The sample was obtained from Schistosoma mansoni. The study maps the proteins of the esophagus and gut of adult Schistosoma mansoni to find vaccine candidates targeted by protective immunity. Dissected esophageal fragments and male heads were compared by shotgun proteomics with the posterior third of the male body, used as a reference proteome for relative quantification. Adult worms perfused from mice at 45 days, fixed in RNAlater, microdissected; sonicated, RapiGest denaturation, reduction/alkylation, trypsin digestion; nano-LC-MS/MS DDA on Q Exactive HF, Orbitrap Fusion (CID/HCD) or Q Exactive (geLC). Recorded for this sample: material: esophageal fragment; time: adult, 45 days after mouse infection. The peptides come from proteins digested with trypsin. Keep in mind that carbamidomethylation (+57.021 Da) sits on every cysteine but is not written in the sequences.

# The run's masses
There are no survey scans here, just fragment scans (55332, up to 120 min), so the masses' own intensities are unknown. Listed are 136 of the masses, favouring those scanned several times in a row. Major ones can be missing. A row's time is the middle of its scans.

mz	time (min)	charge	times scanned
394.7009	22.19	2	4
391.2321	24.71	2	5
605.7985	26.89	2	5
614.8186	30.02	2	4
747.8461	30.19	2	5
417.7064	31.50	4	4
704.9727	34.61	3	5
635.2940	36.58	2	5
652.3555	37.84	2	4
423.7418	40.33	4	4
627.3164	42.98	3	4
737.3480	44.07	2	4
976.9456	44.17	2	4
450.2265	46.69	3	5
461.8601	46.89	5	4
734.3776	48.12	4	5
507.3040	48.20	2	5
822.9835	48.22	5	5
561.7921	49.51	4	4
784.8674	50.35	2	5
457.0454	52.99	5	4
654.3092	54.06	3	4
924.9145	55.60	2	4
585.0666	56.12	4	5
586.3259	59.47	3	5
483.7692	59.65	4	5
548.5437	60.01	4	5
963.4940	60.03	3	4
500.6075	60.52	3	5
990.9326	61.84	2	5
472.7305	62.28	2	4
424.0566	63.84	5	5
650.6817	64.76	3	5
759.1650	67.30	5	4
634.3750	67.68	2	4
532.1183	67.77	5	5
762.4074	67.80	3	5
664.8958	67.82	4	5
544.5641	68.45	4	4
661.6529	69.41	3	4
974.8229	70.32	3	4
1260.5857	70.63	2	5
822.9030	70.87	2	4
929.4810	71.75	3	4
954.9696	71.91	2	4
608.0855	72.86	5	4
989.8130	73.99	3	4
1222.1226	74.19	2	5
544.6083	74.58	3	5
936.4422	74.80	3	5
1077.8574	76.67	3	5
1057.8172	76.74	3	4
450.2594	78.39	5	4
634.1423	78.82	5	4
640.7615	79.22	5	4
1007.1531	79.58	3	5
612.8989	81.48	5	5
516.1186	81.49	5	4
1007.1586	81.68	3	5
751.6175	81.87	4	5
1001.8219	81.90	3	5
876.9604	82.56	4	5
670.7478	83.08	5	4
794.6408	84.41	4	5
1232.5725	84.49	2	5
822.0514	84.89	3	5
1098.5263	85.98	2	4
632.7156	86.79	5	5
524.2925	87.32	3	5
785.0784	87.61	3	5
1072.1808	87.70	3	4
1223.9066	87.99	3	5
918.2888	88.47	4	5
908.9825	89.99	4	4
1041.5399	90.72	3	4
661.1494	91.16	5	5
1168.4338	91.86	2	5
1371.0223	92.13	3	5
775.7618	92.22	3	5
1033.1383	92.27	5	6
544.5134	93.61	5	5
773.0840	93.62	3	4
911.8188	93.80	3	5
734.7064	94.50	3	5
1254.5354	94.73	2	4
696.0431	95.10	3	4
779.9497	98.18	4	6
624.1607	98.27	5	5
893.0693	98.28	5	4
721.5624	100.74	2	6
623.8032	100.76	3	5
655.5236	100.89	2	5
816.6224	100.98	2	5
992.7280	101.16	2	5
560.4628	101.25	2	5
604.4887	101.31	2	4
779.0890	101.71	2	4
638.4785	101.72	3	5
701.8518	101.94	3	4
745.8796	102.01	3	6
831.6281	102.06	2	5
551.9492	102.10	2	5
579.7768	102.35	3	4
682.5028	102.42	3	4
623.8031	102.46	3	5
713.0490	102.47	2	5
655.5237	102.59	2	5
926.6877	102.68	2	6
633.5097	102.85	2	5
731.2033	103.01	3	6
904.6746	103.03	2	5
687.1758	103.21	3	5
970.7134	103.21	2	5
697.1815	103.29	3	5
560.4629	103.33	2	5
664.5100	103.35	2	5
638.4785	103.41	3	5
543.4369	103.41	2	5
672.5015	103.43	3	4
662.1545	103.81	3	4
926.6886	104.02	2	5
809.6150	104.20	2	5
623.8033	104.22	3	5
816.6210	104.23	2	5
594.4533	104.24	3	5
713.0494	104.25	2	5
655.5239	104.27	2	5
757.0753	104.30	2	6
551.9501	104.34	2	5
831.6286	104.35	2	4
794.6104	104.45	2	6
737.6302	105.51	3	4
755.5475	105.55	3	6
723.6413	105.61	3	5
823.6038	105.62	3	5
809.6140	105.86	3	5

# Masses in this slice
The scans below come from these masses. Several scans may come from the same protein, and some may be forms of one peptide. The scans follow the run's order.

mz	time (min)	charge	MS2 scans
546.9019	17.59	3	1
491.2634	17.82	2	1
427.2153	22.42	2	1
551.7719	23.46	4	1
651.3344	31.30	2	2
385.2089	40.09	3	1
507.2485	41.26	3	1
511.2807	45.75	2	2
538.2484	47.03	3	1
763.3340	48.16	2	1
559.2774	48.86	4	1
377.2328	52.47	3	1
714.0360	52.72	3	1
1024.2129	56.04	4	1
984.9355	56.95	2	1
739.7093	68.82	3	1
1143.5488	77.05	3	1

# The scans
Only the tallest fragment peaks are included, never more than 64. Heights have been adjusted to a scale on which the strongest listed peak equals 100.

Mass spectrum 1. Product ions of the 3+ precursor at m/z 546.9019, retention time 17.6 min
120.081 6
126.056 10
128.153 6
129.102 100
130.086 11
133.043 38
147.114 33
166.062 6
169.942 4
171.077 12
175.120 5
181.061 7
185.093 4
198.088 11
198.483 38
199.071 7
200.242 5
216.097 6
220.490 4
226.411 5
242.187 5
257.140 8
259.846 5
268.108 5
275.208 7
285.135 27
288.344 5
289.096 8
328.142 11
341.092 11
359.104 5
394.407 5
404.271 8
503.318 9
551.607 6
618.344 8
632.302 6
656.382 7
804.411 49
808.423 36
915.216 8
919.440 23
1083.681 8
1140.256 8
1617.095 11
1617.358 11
Best hit: ESCQTNDGEDDLKK, 90%
What each peak is: 147.114 = y1, 275.208 = y2, 503.318 = y4, 618.344 = y5, 804.411 = y7, 919.440 = y8, 129.102 = y1-18, 130.086 = y1-17, 199.071 = b2-18, 359.104 = b3-18, 133.043 = immonium C(cam)

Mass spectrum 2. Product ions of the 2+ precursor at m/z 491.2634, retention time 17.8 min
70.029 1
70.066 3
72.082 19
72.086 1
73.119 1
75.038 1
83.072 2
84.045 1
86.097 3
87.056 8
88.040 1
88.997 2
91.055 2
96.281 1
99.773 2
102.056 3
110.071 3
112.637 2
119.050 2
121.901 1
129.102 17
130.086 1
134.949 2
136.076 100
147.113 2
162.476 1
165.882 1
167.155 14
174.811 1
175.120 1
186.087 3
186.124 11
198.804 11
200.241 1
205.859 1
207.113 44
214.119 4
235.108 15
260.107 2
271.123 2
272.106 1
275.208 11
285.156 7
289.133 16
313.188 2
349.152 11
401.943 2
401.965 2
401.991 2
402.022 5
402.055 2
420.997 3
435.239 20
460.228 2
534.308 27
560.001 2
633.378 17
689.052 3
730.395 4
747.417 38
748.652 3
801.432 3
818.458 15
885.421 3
Best hit: YANVVCKK, 99%
What each peak is: 147.113 = y1, 275.208 = y2, 435.239 = y3, 534.308 = y4, 633.378 = y5, 747.417 = y6, 818.458 = y7, 235.108 = b2, 349.152 = b3, 129.102 = y1-18, 130.086 = y1-17, 730.395 = y6-17, 801.432 = y7-17, 207.113 = a2, 186.087 = internal AN, 186.124 = internal NV-28, 214.119 = internal NV, 260.107 = internal VC, 285.156 = internal ANV, 289.133 = internal CK, 313.188 = internal NVV, 72.082 = immonium V, 87.056 = immonium N, 136.076 = immonium Y

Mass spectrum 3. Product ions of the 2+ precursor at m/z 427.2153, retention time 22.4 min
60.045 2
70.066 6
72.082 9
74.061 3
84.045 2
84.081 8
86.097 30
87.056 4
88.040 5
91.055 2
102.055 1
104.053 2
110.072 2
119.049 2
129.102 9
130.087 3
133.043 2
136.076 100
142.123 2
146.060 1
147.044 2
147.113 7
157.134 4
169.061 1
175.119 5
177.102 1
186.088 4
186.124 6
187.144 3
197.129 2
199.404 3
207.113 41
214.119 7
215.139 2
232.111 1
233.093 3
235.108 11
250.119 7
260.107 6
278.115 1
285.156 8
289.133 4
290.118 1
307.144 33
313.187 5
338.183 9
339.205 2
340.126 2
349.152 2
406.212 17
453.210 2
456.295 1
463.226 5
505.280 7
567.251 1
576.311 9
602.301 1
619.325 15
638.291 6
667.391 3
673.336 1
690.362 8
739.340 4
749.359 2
Compared with scan 2, the neutral mass is about 128.10 Da lighter. Shared peaks include scan 2's b2, b3 and y1. Moved by the same mass: that scan's y3 to 307.144 (y2 here), y4 to 406.212 (y3 here), y5 to 505.280 (y4 here), y6 to 619.325 (y5 here), y7 to 690.362 (y6 here).
Best hit: YANVVCK, 99%
What each peak is: 147.113 = y1, 307.144 = y2, 406.212 = y3, 505.280 = y4, 619.325 = y5, 690.362 = y6, 235.108 = b2, 349.152 = b3, 129.102 = y1-18, 130.087 = y1-17, 289.133 = y2-18, 290.118 = y2-17, 602.301 = y5-17, 673.336 = y6-17, 207.113 = a2, 186.088 = internal AN, 186.124 = internal NV-28, 214.119 = internal NV, 232.111 = internal VC-28, 260.107 = internal VC, 285.156 = internal ANV, 313.187 = internal NVV, 72.082 = immonium V, 84.081 = immonium K-17, 87.056 = immonium N, 133.043 = immonium C(cam), 136.076 = immonium Y

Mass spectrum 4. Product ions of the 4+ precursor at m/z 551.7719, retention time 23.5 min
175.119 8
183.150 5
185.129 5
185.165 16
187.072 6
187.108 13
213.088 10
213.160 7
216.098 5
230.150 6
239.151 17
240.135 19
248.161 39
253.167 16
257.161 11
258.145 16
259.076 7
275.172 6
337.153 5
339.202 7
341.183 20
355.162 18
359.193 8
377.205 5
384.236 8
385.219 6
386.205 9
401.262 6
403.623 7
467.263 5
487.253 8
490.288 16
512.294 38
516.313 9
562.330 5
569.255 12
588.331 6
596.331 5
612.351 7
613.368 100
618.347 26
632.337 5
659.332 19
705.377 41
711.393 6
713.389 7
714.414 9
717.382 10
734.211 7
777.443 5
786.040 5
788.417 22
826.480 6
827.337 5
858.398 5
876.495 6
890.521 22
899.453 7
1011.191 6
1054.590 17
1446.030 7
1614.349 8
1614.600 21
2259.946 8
Best hit: QKDVDDGKHSQLM(ox)SGALETK as its M+1 isotope, 85%
What each peak is: 248.161 = y2, 377.205 = y3, 490.288 = y4, 618.347 = y6, 705.377 = y7, 659.332 = y12^2, 257.161 = b2, 230.150 = y2-18, 359.193 = y3-18, 788.417 = y8-64, 858.398 = y16-17^2, 239.151 = b2-18, 240.135 = b2-17, 355.162 = b3-17, 569.255 = b5-17, 216.098 = internal SGA

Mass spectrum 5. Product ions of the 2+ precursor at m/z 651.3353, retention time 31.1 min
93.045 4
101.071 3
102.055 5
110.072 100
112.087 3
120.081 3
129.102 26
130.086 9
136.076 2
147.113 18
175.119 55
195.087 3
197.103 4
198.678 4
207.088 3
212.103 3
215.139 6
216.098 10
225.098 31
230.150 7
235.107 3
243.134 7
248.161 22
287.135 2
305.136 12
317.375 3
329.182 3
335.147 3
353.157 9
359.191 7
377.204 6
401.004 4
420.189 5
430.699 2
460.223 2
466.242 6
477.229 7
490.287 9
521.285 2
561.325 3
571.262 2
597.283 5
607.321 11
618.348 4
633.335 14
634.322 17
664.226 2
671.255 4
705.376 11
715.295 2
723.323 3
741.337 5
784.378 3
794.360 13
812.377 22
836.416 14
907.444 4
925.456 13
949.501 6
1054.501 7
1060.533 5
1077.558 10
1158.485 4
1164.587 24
Best hit: HSQLMSGALETK, 90%
What each peak is: 147.113 = y1, 248.161 = y2, 377.204 = y3, 490.287 = y4, 561.325 = y5, 618.348 = y6, 705.376 = y7, 836.416 = y8, 949.501 = y9, 1077.558 = y10, 1164.587 = y11, 225.098 = b2, 353.157 = b3, 466.242 = b4, 597.283 = b5, 741.337 = b7, 812.377 = b8, 925.456 = b9, 1054.501 = b10, 129.102 = y1-18, 130.086 = y1-17, 230.150 = y2-18, 359.191 = y3-18, 1060.533 = y10-17, 207.088 = b2-18, 335.147 = b3-18, 723.323 = b7-18, 794.360 = b8-18, 907.444 = b9-18, 197.103 = a2, 784.378 = a8, 215.139 = internal LE-28, 216.098 = internal SQ, 243.134 = internal LE, 329.182 = internal SQL, 460.223 = internal SQLM, 101.071 = immonium Q, 102.055 = immonium E, 110.072 = immonium H

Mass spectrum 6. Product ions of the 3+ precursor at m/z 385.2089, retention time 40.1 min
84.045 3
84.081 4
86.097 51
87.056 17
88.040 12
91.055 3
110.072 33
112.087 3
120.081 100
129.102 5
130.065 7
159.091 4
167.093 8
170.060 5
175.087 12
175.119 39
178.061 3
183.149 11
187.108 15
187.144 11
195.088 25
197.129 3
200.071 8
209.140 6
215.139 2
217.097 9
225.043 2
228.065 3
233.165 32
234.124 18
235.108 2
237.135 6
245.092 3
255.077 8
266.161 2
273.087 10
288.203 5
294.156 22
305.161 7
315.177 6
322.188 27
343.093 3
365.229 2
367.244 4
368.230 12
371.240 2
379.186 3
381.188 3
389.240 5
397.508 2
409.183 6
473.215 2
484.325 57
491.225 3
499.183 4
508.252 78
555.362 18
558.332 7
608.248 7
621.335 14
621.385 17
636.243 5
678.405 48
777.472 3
Best hit: NFDVGHVPLR, 99%
What each peak is: 175.119 = y1, 288.203 = y2, 484.325 = y4, 621.385 = y5, 678.405 = y6, 777.472 = y7, 389.240 = y7^2, 367.244 = y3-18, 368.230 = y3-17, 245.092 = b2-17, 87.056 = a1, 234.124 = a2, 167.093 = internal GH-28, 195.088 = internal GH, 197.129 = internal VP, 209.140 = internal HV-28, 237.135 = internal HV, 294.156 = internal VGH, 409.183 = internal DVGH, 86.097 = immonium L/I, 88.040 = immonium D, 110.072 = immonium H, 112.087 = immonium R-17, 120.081 = immonium F

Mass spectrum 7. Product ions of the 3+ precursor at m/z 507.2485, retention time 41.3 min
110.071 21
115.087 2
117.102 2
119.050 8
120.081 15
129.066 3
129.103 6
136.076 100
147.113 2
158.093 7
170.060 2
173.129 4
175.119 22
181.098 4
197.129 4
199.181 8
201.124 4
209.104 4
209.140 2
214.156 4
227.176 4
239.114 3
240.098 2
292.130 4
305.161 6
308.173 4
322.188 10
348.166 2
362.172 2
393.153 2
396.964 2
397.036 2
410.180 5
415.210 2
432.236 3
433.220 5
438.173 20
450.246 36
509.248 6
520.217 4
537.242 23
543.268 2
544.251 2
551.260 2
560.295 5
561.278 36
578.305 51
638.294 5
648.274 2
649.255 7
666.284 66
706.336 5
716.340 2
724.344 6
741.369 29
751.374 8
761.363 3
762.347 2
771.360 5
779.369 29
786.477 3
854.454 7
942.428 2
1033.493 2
Best hit: DNAHVEIYQQFR, 99%
What each peak is: 175.119 = y1, 322.188 = y2, 450.246 = y3, 578.305 = y4, 741.369 = y5, 854.454 = y6, 438.173 = b4, 537.242 = b5, 666.284 = b6, 779.369 = b7, 942.428 = b8, 158.093 = y1-17, 305.161 = y2-17, 432.236 = y3-18, 433.220 = y3-17, 560.295 = y4-18, 561.278 = y4-17, 724.344 = y5-17, 520.217 = b5-17, 648.274 = b6-18, 649.255 = b6-17, 761.363 = b7-18, 762.347 = b7-17, 410.180 = a4, 509.248 = a5, 638.294 = a6, 751.374 = a7, 209.104 = internal AH, 292.130 = internal YQ, 308.173 = internal AHV, 110.071 = immonium H, 120.081 = immonium F, 136.076 = immonium Y

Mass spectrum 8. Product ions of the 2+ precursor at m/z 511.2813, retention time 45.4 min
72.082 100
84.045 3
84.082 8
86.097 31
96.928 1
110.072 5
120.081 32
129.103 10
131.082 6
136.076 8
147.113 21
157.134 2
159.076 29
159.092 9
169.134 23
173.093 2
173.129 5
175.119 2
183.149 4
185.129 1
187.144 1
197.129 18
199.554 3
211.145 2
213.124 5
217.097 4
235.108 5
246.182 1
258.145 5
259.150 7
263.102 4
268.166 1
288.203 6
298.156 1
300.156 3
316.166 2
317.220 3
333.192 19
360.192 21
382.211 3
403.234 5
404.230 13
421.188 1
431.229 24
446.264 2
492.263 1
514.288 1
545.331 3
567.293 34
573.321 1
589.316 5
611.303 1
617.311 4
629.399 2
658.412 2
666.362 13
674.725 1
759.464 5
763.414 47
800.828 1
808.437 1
Best hit: FDTLVEAVK, 98%
What each peak is: 147.113 = y1, 246.182 = y2, 317.220 = y3, 446.264 = y4, 545.331 = y5, 658.412 = y6, 759.464 = y7, 263.102 = b2, 129.103 = y1-18, 235.108 = a2, 300.156 = internal VEA, 72.082 = immonium V, 84.045 = immonium E-18, 84.082 = immonium K-17, 86.097 = immonium L/I, 120.081 = immonium F
Likely co-fragmented peptide: TGVPVYAWK (2+, m/z 510.78): 159.076 = b2, 258.145 = b3, 333.192 = y2, 404.230 = y3, 567.293 = y4, 666.362 = y5, 763.414 = y6

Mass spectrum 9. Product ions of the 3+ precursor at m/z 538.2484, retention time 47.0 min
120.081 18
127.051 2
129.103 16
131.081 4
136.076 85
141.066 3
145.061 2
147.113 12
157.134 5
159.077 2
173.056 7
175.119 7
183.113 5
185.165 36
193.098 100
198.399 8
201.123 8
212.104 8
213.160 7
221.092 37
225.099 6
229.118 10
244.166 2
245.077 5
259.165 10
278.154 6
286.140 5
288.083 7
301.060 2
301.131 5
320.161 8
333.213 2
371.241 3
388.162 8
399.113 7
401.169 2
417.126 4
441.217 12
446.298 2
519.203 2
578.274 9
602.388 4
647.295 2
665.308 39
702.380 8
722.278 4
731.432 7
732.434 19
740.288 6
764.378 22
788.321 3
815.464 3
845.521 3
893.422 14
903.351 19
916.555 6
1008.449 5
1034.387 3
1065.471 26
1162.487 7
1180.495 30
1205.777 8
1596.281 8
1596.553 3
Best hit: GYVIDGDEVSHYMK, 99%
What each peak is: 147.113 = y1, 278.154 = y2, 441.217 = y3, 578.274 = y4, 665.308 = y5, 764.378 = y6, 893.422 = y7, 1008.449 = y8, 1065.471 = y9, 1180.495 = y10, 647.295 = y11^2, 221.092 = b2, 320.161 = b3, 129.103 = y1-18, 1162.487 = y10-18, 193.098 = a2, 145.061 = internal DG-28, 173.056 = internal DG, 185.165 = internal VI-28, 201.123 = internal ID-28, 213.160 = internal VI, 225.099 = internal SH, 229.118 = internal ID, 245.077 = internal DE, 286.140 = internal IDG, 288.083 = internal DGD, 301.131 = internal HY, 388.162 = internal SHY, 401.169 = internal IDGD, 417.126 = internal DGDE, 519.203 = internal SHYM, 136.076 = immonium Y
Likely co-fragmented peptide: ASAIEGVLSVK (2+, m/z 537.31): 159.077 = b2, 333.213 = y3, 446.298 = y4, 602.388 = y6, 731.432 = y7

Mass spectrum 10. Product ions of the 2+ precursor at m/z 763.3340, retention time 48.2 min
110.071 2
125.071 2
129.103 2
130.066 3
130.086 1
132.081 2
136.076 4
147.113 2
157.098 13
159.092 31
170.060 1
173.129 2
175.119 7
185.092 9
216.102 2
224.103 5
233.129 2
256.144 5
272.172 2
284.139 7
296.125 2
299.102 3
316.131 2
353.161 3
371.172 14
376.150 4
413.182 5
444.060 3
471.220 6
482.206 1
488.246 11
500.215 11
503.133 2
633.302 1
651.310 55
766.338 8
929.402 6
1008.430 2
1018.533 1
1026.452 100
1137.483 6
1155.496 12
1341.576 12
Best hit: SPWEPYDYPSER, 99%
What each peak is: 175.119 = y1, 488.246 = y4, 651.310 = y5, 766.338 = y6, 929.402 = y7, 1026.452 = y8, 1155.496 = y9, 1341.576 = y10, 185.092 = b2, 371.172 = b3, 500.215 = b4, 471.220 = y4-17, 633.302 = y5-18, 1137.483 = y9-18, 353.161 = b3-18, 482.206 = b4-18, 157.098 = a2, 256.144 = internal PW-28, 284.139 = internal PW, 316.131 = internal WE, 376.150 = internal PYD, 413.182 = internal PWE, 136.076 = immonium Y, 159.092 = immonium W

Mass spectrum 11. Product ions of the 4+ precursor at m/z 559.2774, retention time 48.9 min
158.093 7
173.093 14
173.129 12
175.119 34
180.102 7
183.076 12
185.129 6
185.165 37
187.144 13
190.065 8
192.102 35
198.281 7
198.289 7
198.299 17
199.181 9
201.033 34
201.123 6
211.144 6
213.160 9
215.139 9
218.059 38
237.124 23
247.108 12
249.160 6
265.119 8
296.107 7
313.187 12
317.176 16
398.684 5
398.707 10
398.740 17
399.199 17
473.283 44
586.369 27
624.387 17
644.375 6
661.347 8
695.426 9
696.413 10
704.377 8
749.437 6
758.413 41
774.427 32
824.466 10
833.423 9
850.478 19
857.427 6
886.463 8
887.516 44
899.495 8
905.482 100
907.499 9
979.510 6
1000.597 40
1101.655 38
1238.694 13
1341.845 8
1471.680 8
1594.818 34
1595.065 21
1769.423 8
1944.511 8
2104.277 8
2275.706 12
Best hit: GCYTAQWEHTILLRPTCK, 90%
What each peak is: 661.347 = y5, 774.427 = y6, 887.516 = y7, 1000.597 = y8, 1101.655 = y9, 1238.694 = y10, 218.059 = b2, 190.065 = a2
Likely co-fragmented peptide: RVGPTLAETYIGIQR (3+, m/z 558.65): 175.119 = y1, 473.283 = y4, 586.369 = y5, 624.387 = b6, 824.466 = b8, 850.478 = y7

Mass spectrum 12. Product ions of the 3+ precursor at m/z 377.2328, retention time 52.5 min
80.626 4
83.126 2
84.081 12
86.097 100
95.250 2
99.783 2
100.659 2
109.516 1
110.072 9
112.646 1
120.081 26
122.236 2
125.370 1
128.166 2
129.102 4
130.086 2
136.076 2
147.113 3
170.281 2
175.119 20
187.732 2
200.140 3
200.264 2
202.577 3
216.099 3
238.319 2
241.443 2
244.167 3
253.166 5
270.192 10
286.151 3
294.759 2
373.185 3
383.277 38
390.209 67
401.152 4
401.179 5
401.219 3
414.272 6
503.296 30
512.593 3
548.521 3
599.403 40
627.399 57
Best hit: IRIPFISQR, 98%
What each peak is: 175.119 = y1, 390.209 = y3, 503.296 = y4, 270.192 = b2, 383.277 = b3, 627.399 = b5, 286.151 = y2-17, 373.185 = y3-17, 253.166 = b2-17, 599.403 = a5, 216.099 = internal SQ, 86.097 = immonium L/I, 120.081 = immonium F

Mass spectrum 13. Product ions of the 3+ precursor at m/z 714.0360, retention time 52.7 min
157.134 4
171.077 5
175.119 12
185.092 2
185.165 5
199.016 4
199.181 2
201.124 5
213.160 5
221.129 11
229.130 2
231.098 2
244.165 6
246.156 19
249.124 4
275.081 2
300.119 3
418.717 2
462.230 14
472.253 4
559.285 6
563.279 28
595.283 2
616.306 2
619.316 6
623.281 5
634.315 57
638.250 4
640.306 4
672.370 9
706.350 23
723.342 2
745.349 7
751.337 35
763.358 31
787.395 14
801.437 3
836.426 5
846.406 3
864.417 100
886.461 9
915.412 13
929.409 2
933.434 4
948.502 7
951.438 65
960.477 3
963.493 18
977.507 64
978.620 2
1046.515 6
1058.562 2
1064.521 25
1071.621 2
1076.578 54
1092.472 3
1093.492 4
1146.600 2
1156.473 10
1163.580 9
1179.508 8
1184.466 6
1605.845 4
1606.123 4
Best hit: IDQEHQILVLSTEATSEAR, 99%
What each peak is: 175.119 = y1, 246.156 = y2, 462.230 = y4, 563.279 = y5, 634.315 = y6, 763.358 = y7, 951.438 = y9, 1064.521 = y10, 1163.580 = y11, 623.281 = b5, 751.337 = b6, 864.417 = b7, 977.507 = b8, 1076.578 = b9, 229.130 = y2-17, 616.306 = y6-18, 745.349 = y7-18, 933.434 = y9-18, 1046.515 = y10-18, 846.406 = b7-18, 960.477 = b8-17, 1058.562 = b9-18, 201.124 = a2, 595.283 = a5, 723.342 = a6, 836.426 = a7, 185.165 = internal LV-28, 213.160 = internal LV, 231.098 = internal TE

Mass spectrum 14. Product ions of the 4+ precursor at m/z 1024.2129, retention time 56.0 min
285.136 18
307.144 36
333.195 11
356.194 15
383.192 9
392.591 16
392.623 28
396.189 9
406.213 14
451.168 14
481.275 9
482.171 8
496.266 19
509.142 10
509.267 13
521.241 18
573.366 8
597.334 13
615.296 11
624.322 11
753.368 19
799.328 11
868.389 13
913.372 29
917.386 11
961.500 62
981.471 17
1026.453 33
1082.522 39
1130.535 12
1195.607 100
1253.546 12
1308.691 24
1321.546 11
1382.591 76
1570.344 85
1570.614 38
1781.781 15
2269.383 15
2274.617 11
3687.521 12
Best hit: GLNAGLAFPTGCSINHCAAHYTPNGGDNTVLNYDDVCK, 60%
What each peak is: 307.144 = y2, 406.213 = y3, 521.241 = y4, 799.328 = y6, 913.372 = y7, 1026.453 = y8, 356.194 = b4, 597.334 = b7, 396.189 = b5-17, 509.267 = b6-17
Likely co-fragmented peptide: FHDEGDREPGLEPGDLIITLDEQPHSR (3+, m/z 1024.83): 285.136 = b2, 496.266 = y4, 624.322 = y5, 753.368 = y6, 868.389 = y7, 981.471 = y8, 1082.522 = y9, 1195.607 = y10, 1308.691 = y11, 1382.591 = b12

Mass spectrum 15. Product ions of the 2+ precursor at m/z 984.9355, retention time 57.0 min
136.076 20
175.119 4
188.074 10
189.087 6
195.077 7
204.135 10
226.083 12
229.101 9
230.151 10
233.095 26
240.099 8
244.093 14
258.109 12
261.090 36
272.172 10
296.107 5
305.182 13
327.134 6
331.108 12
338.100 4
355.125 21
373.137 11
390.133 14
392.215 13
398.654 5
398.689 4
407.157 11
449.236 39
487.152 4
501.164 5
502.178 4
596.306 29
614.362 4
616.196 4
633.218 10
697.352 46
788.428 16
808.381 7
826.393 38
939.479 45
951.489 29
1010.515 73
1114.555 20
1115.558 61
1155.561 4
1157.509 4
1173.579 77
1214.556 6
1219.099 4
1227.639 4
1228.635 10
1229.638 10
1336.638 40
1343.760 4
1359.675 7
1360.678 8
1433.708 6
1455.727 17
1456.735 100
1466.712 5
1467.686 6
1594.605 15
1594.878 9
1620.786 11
Best hit: MEENEYYAIETFGSTGK, 99%
What each peak is: 204.135 = y2, 305.182 = y3, 392.215 = y4, 449.236 = y5, 596.306 = y6, 697.352 = y7, 826.393 = y8, 939.479 = y9, 1010.515 = y10, 1173.579 = y11, 1336.638 = y12, 261.090 = b2, 390.133 = b3, 633.218 = b5, 808.381 = y8-18, 1155.561 = y11-18, 487.152 = b4-17, 616.196 = b5-17, 233.095 = a2, 226.083 = internal EN-18, 244.093 = internal EN, 327.134 = internal YY, 355.125 = internal EEN-18, 373.137 = internal EEN, 407.157 = internal NEY, 502.178 = internal EENE, 136.076 = immonium Y
Likely co-fragmented peptide: TSCYPMIYYSSTQLPR (2+, m/z 983.96): 175.119 = y1, 189.087 = b2, 272.172 = y2, 614.362 = y5, 788.428 = y7, 951.489 = y8, 1114.555 = y9, 1227.639 = y10, 1455.727 = y12

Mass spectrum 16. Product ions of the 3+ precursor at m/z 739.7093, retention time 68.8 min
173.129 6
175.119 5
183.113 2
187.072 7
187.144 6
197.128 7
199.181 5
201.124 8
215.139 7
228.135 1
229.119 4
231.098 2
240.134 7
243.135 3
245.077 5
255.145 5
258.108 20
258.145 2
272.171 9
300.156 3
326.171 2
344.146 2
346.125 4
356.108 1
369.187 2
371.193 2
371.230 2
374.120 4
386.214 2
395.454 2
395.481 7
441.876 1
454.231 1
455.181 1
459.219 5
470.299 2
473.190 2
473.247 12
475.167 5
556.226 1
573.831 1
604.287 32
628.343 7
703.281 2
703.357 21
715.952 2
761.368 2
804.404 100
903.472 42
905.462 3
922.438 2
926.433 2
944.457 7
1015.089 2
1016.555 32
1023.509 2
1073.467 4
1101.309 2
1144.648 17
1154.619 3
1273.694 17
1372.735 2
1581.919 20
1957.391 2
Best hit: AGELTEDEVEKLVTVMSNPR, 99%
What each peak is: 175.119 = y1, 272.171 = y2, 386.214 = y3, 473.247 = y4, 604.287 = y5, 703.357 = y6, 804.404 = y7, 903.472 = y8, 1016.555 = y9, 1144.648 = y10, 1273.694 = y11, 258.108 = b3, 371.193 = b4, 1073.467 = b10, 255.145 = y2-17, 369.187 = y3-17, 628.343 = y11-18^2, 454.231 = b5-18, 173.129 = internal VT-28, 183.113 = internal VT-18, 187.072 = internal GE, 187.144 = internal LT-28, 197.128 = internal LT-18, 201.124 = internal VT, 215.139 = internal LT, 229.119 = internal EV, 231.098 = internal TE, 240.134 = internal EK-18, 243.135 = internal EL, 245.077 = internal ED, 258.145 = internal EK, 300.156 = internal GEL, 344.146 = internal DEV, 346.125 = internal TED, 356.108 = internal EDE-18, 371.230 = internal EKL, 374.120 = internal EDE, 470.299 = internal VEKL, 473.190 = internal EDEV, 475.167 = internal TEDE

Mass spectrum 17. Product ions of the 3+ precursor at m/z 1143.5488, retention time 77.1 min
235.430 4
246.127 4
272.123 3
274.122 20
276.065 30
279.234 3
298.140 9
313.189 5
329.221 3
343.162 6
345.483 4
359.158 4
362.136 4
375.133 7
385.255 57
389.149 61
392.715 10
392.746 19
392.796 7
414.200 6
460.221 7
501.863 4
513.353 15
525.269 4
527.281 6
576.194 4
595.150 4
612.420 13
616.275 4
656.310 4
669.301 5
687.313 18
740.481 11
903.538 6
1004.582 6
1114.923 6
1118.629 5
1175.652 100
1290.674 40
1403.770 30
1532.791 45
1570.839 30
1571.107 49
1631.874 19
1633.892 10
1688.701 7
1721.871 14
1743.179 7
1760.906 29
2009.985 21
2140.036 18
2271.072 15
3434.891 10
Best hit: LCDVGAAIQETMESYEVELDGNTYQVKPIR, 99%
What each peak is: 385.255 = y3, 513.353 = y4, 612.420 = y5, 740.481 = y6, 903.538 = y7, 1004.582 = y8, 1118.629 = y9, 1175.652 = y10, 1290.674 = y11, 1403.770 = y12, 1532.791 = y13, 1631.874 = y14, 1760.906 = y15, 2140.036 = y18, 2271.072 = y19, 274.122 = b2, 389.149 = b3, 616.275 = b6, 687.313 = b7, 669.301 = b7-18, 246.127 = a2, 272.123 = internal DVG, 276.065 = internal CD, 313.189 = internal AIQ, 343.162 = internal DVGA, 359.158 = internal QET, 362.136 = internal ETM, 375.133 = internal CDV

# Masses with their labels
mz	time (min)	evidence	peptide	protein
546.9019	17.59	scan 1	ESCQTNDGEDDLKK	COP9 signalosome complex subunit 2 (G4V8G0)
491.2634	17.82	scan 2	YANVVCKK	Small ribosomal subunit protein uS13 (G4VH28)
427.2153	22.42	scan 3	YANVVCK	Small ribosomal subunit protein uS13 (G4VH28)
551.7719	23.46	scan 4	QKDVDDGKHSQLM(ox)SGALETK as its M+1 isotope	Small ribosomal subunit protein uS13 (G4VH28)
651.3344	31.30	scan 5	HSQLMSGALETK	Small ribosomal subunit protein uS13 (G4VH28)
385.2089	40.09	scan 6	NFDVGHVPLR	Methionine aminopeptidase 2 (G4VD99)
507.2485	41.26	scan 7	DNAHVEIYQQFR	Methionine aminopeptidase 2 (G4VD99)
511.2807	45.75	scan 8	FDTLVEAVK	Methionine aminopeptidase 2 (G4VD99)
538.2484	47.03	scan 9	GYVIDGDEVSHYMK	Methionine aminopeptidase 2 (G4VD99)
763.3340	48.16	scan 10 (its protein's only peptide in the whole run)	SPWEPYDYPSER	Putative nadh-ubiquinone oxidoreductase ashi subunit (A0A3Q0KEI5) (rests on one peptide)
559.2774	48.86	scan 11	GCYTAQWEHTILLRPTCK	Methionine aminopeptidase 2 (G4VD99)
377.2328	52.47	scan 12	IRIPFISQR	COP9 signalosome complex subunit 2 (G4V8G0)
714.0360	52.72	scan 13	IDQEHQILVLSTEATSEAR	COP9 signalosome complex subunit 2 (G4V8G0)
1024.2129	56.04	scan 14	GLNAGLAFPTGCSINHCAAHYTPNGGDNTVLNYDDVCK (uncertain)	Methionine aminopeptidase 2 (G4VD99), if the peptide is right
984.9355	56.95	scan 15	MEENEYYAIETFGSTGK	Methionine aminopeptidase 2 (G4VD99)
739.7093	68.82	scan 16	AGELTEDEVEKLVTVMSNPR	Small ribosomal subunit protein uS13 (G4VH28)
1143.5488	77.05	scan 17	LCDVGAAIQETMESYEVELDGNTYQVKPIR	Methionine aminopeptidase 2 (G4VD99)

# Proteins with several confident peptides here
- Scans 1, 12 and 13: 3 peptides of COP9 signalosome complex subunit 2 (G4V8G0). These scans cover residues 176-189, 368-376 and 401-419 of its 445 residues.
- Scans 2, 3, 4, 5 and 16: 5 peptides of Small ribosomal subunit protein uS13 (G4VH28). These scans cover residues 40-47, 56-75 and 87-106 of its 152 residues.
- Scans 6, 7, 8, 9, 11, 15 and 17: 7 peptides of Methionine aminopeptidase 2 (G4VD99). These scans cover residues 144-155, 258-266, 282-311, 340-380 and 437-454 of its 463 residues. Scan 14 may belong here too.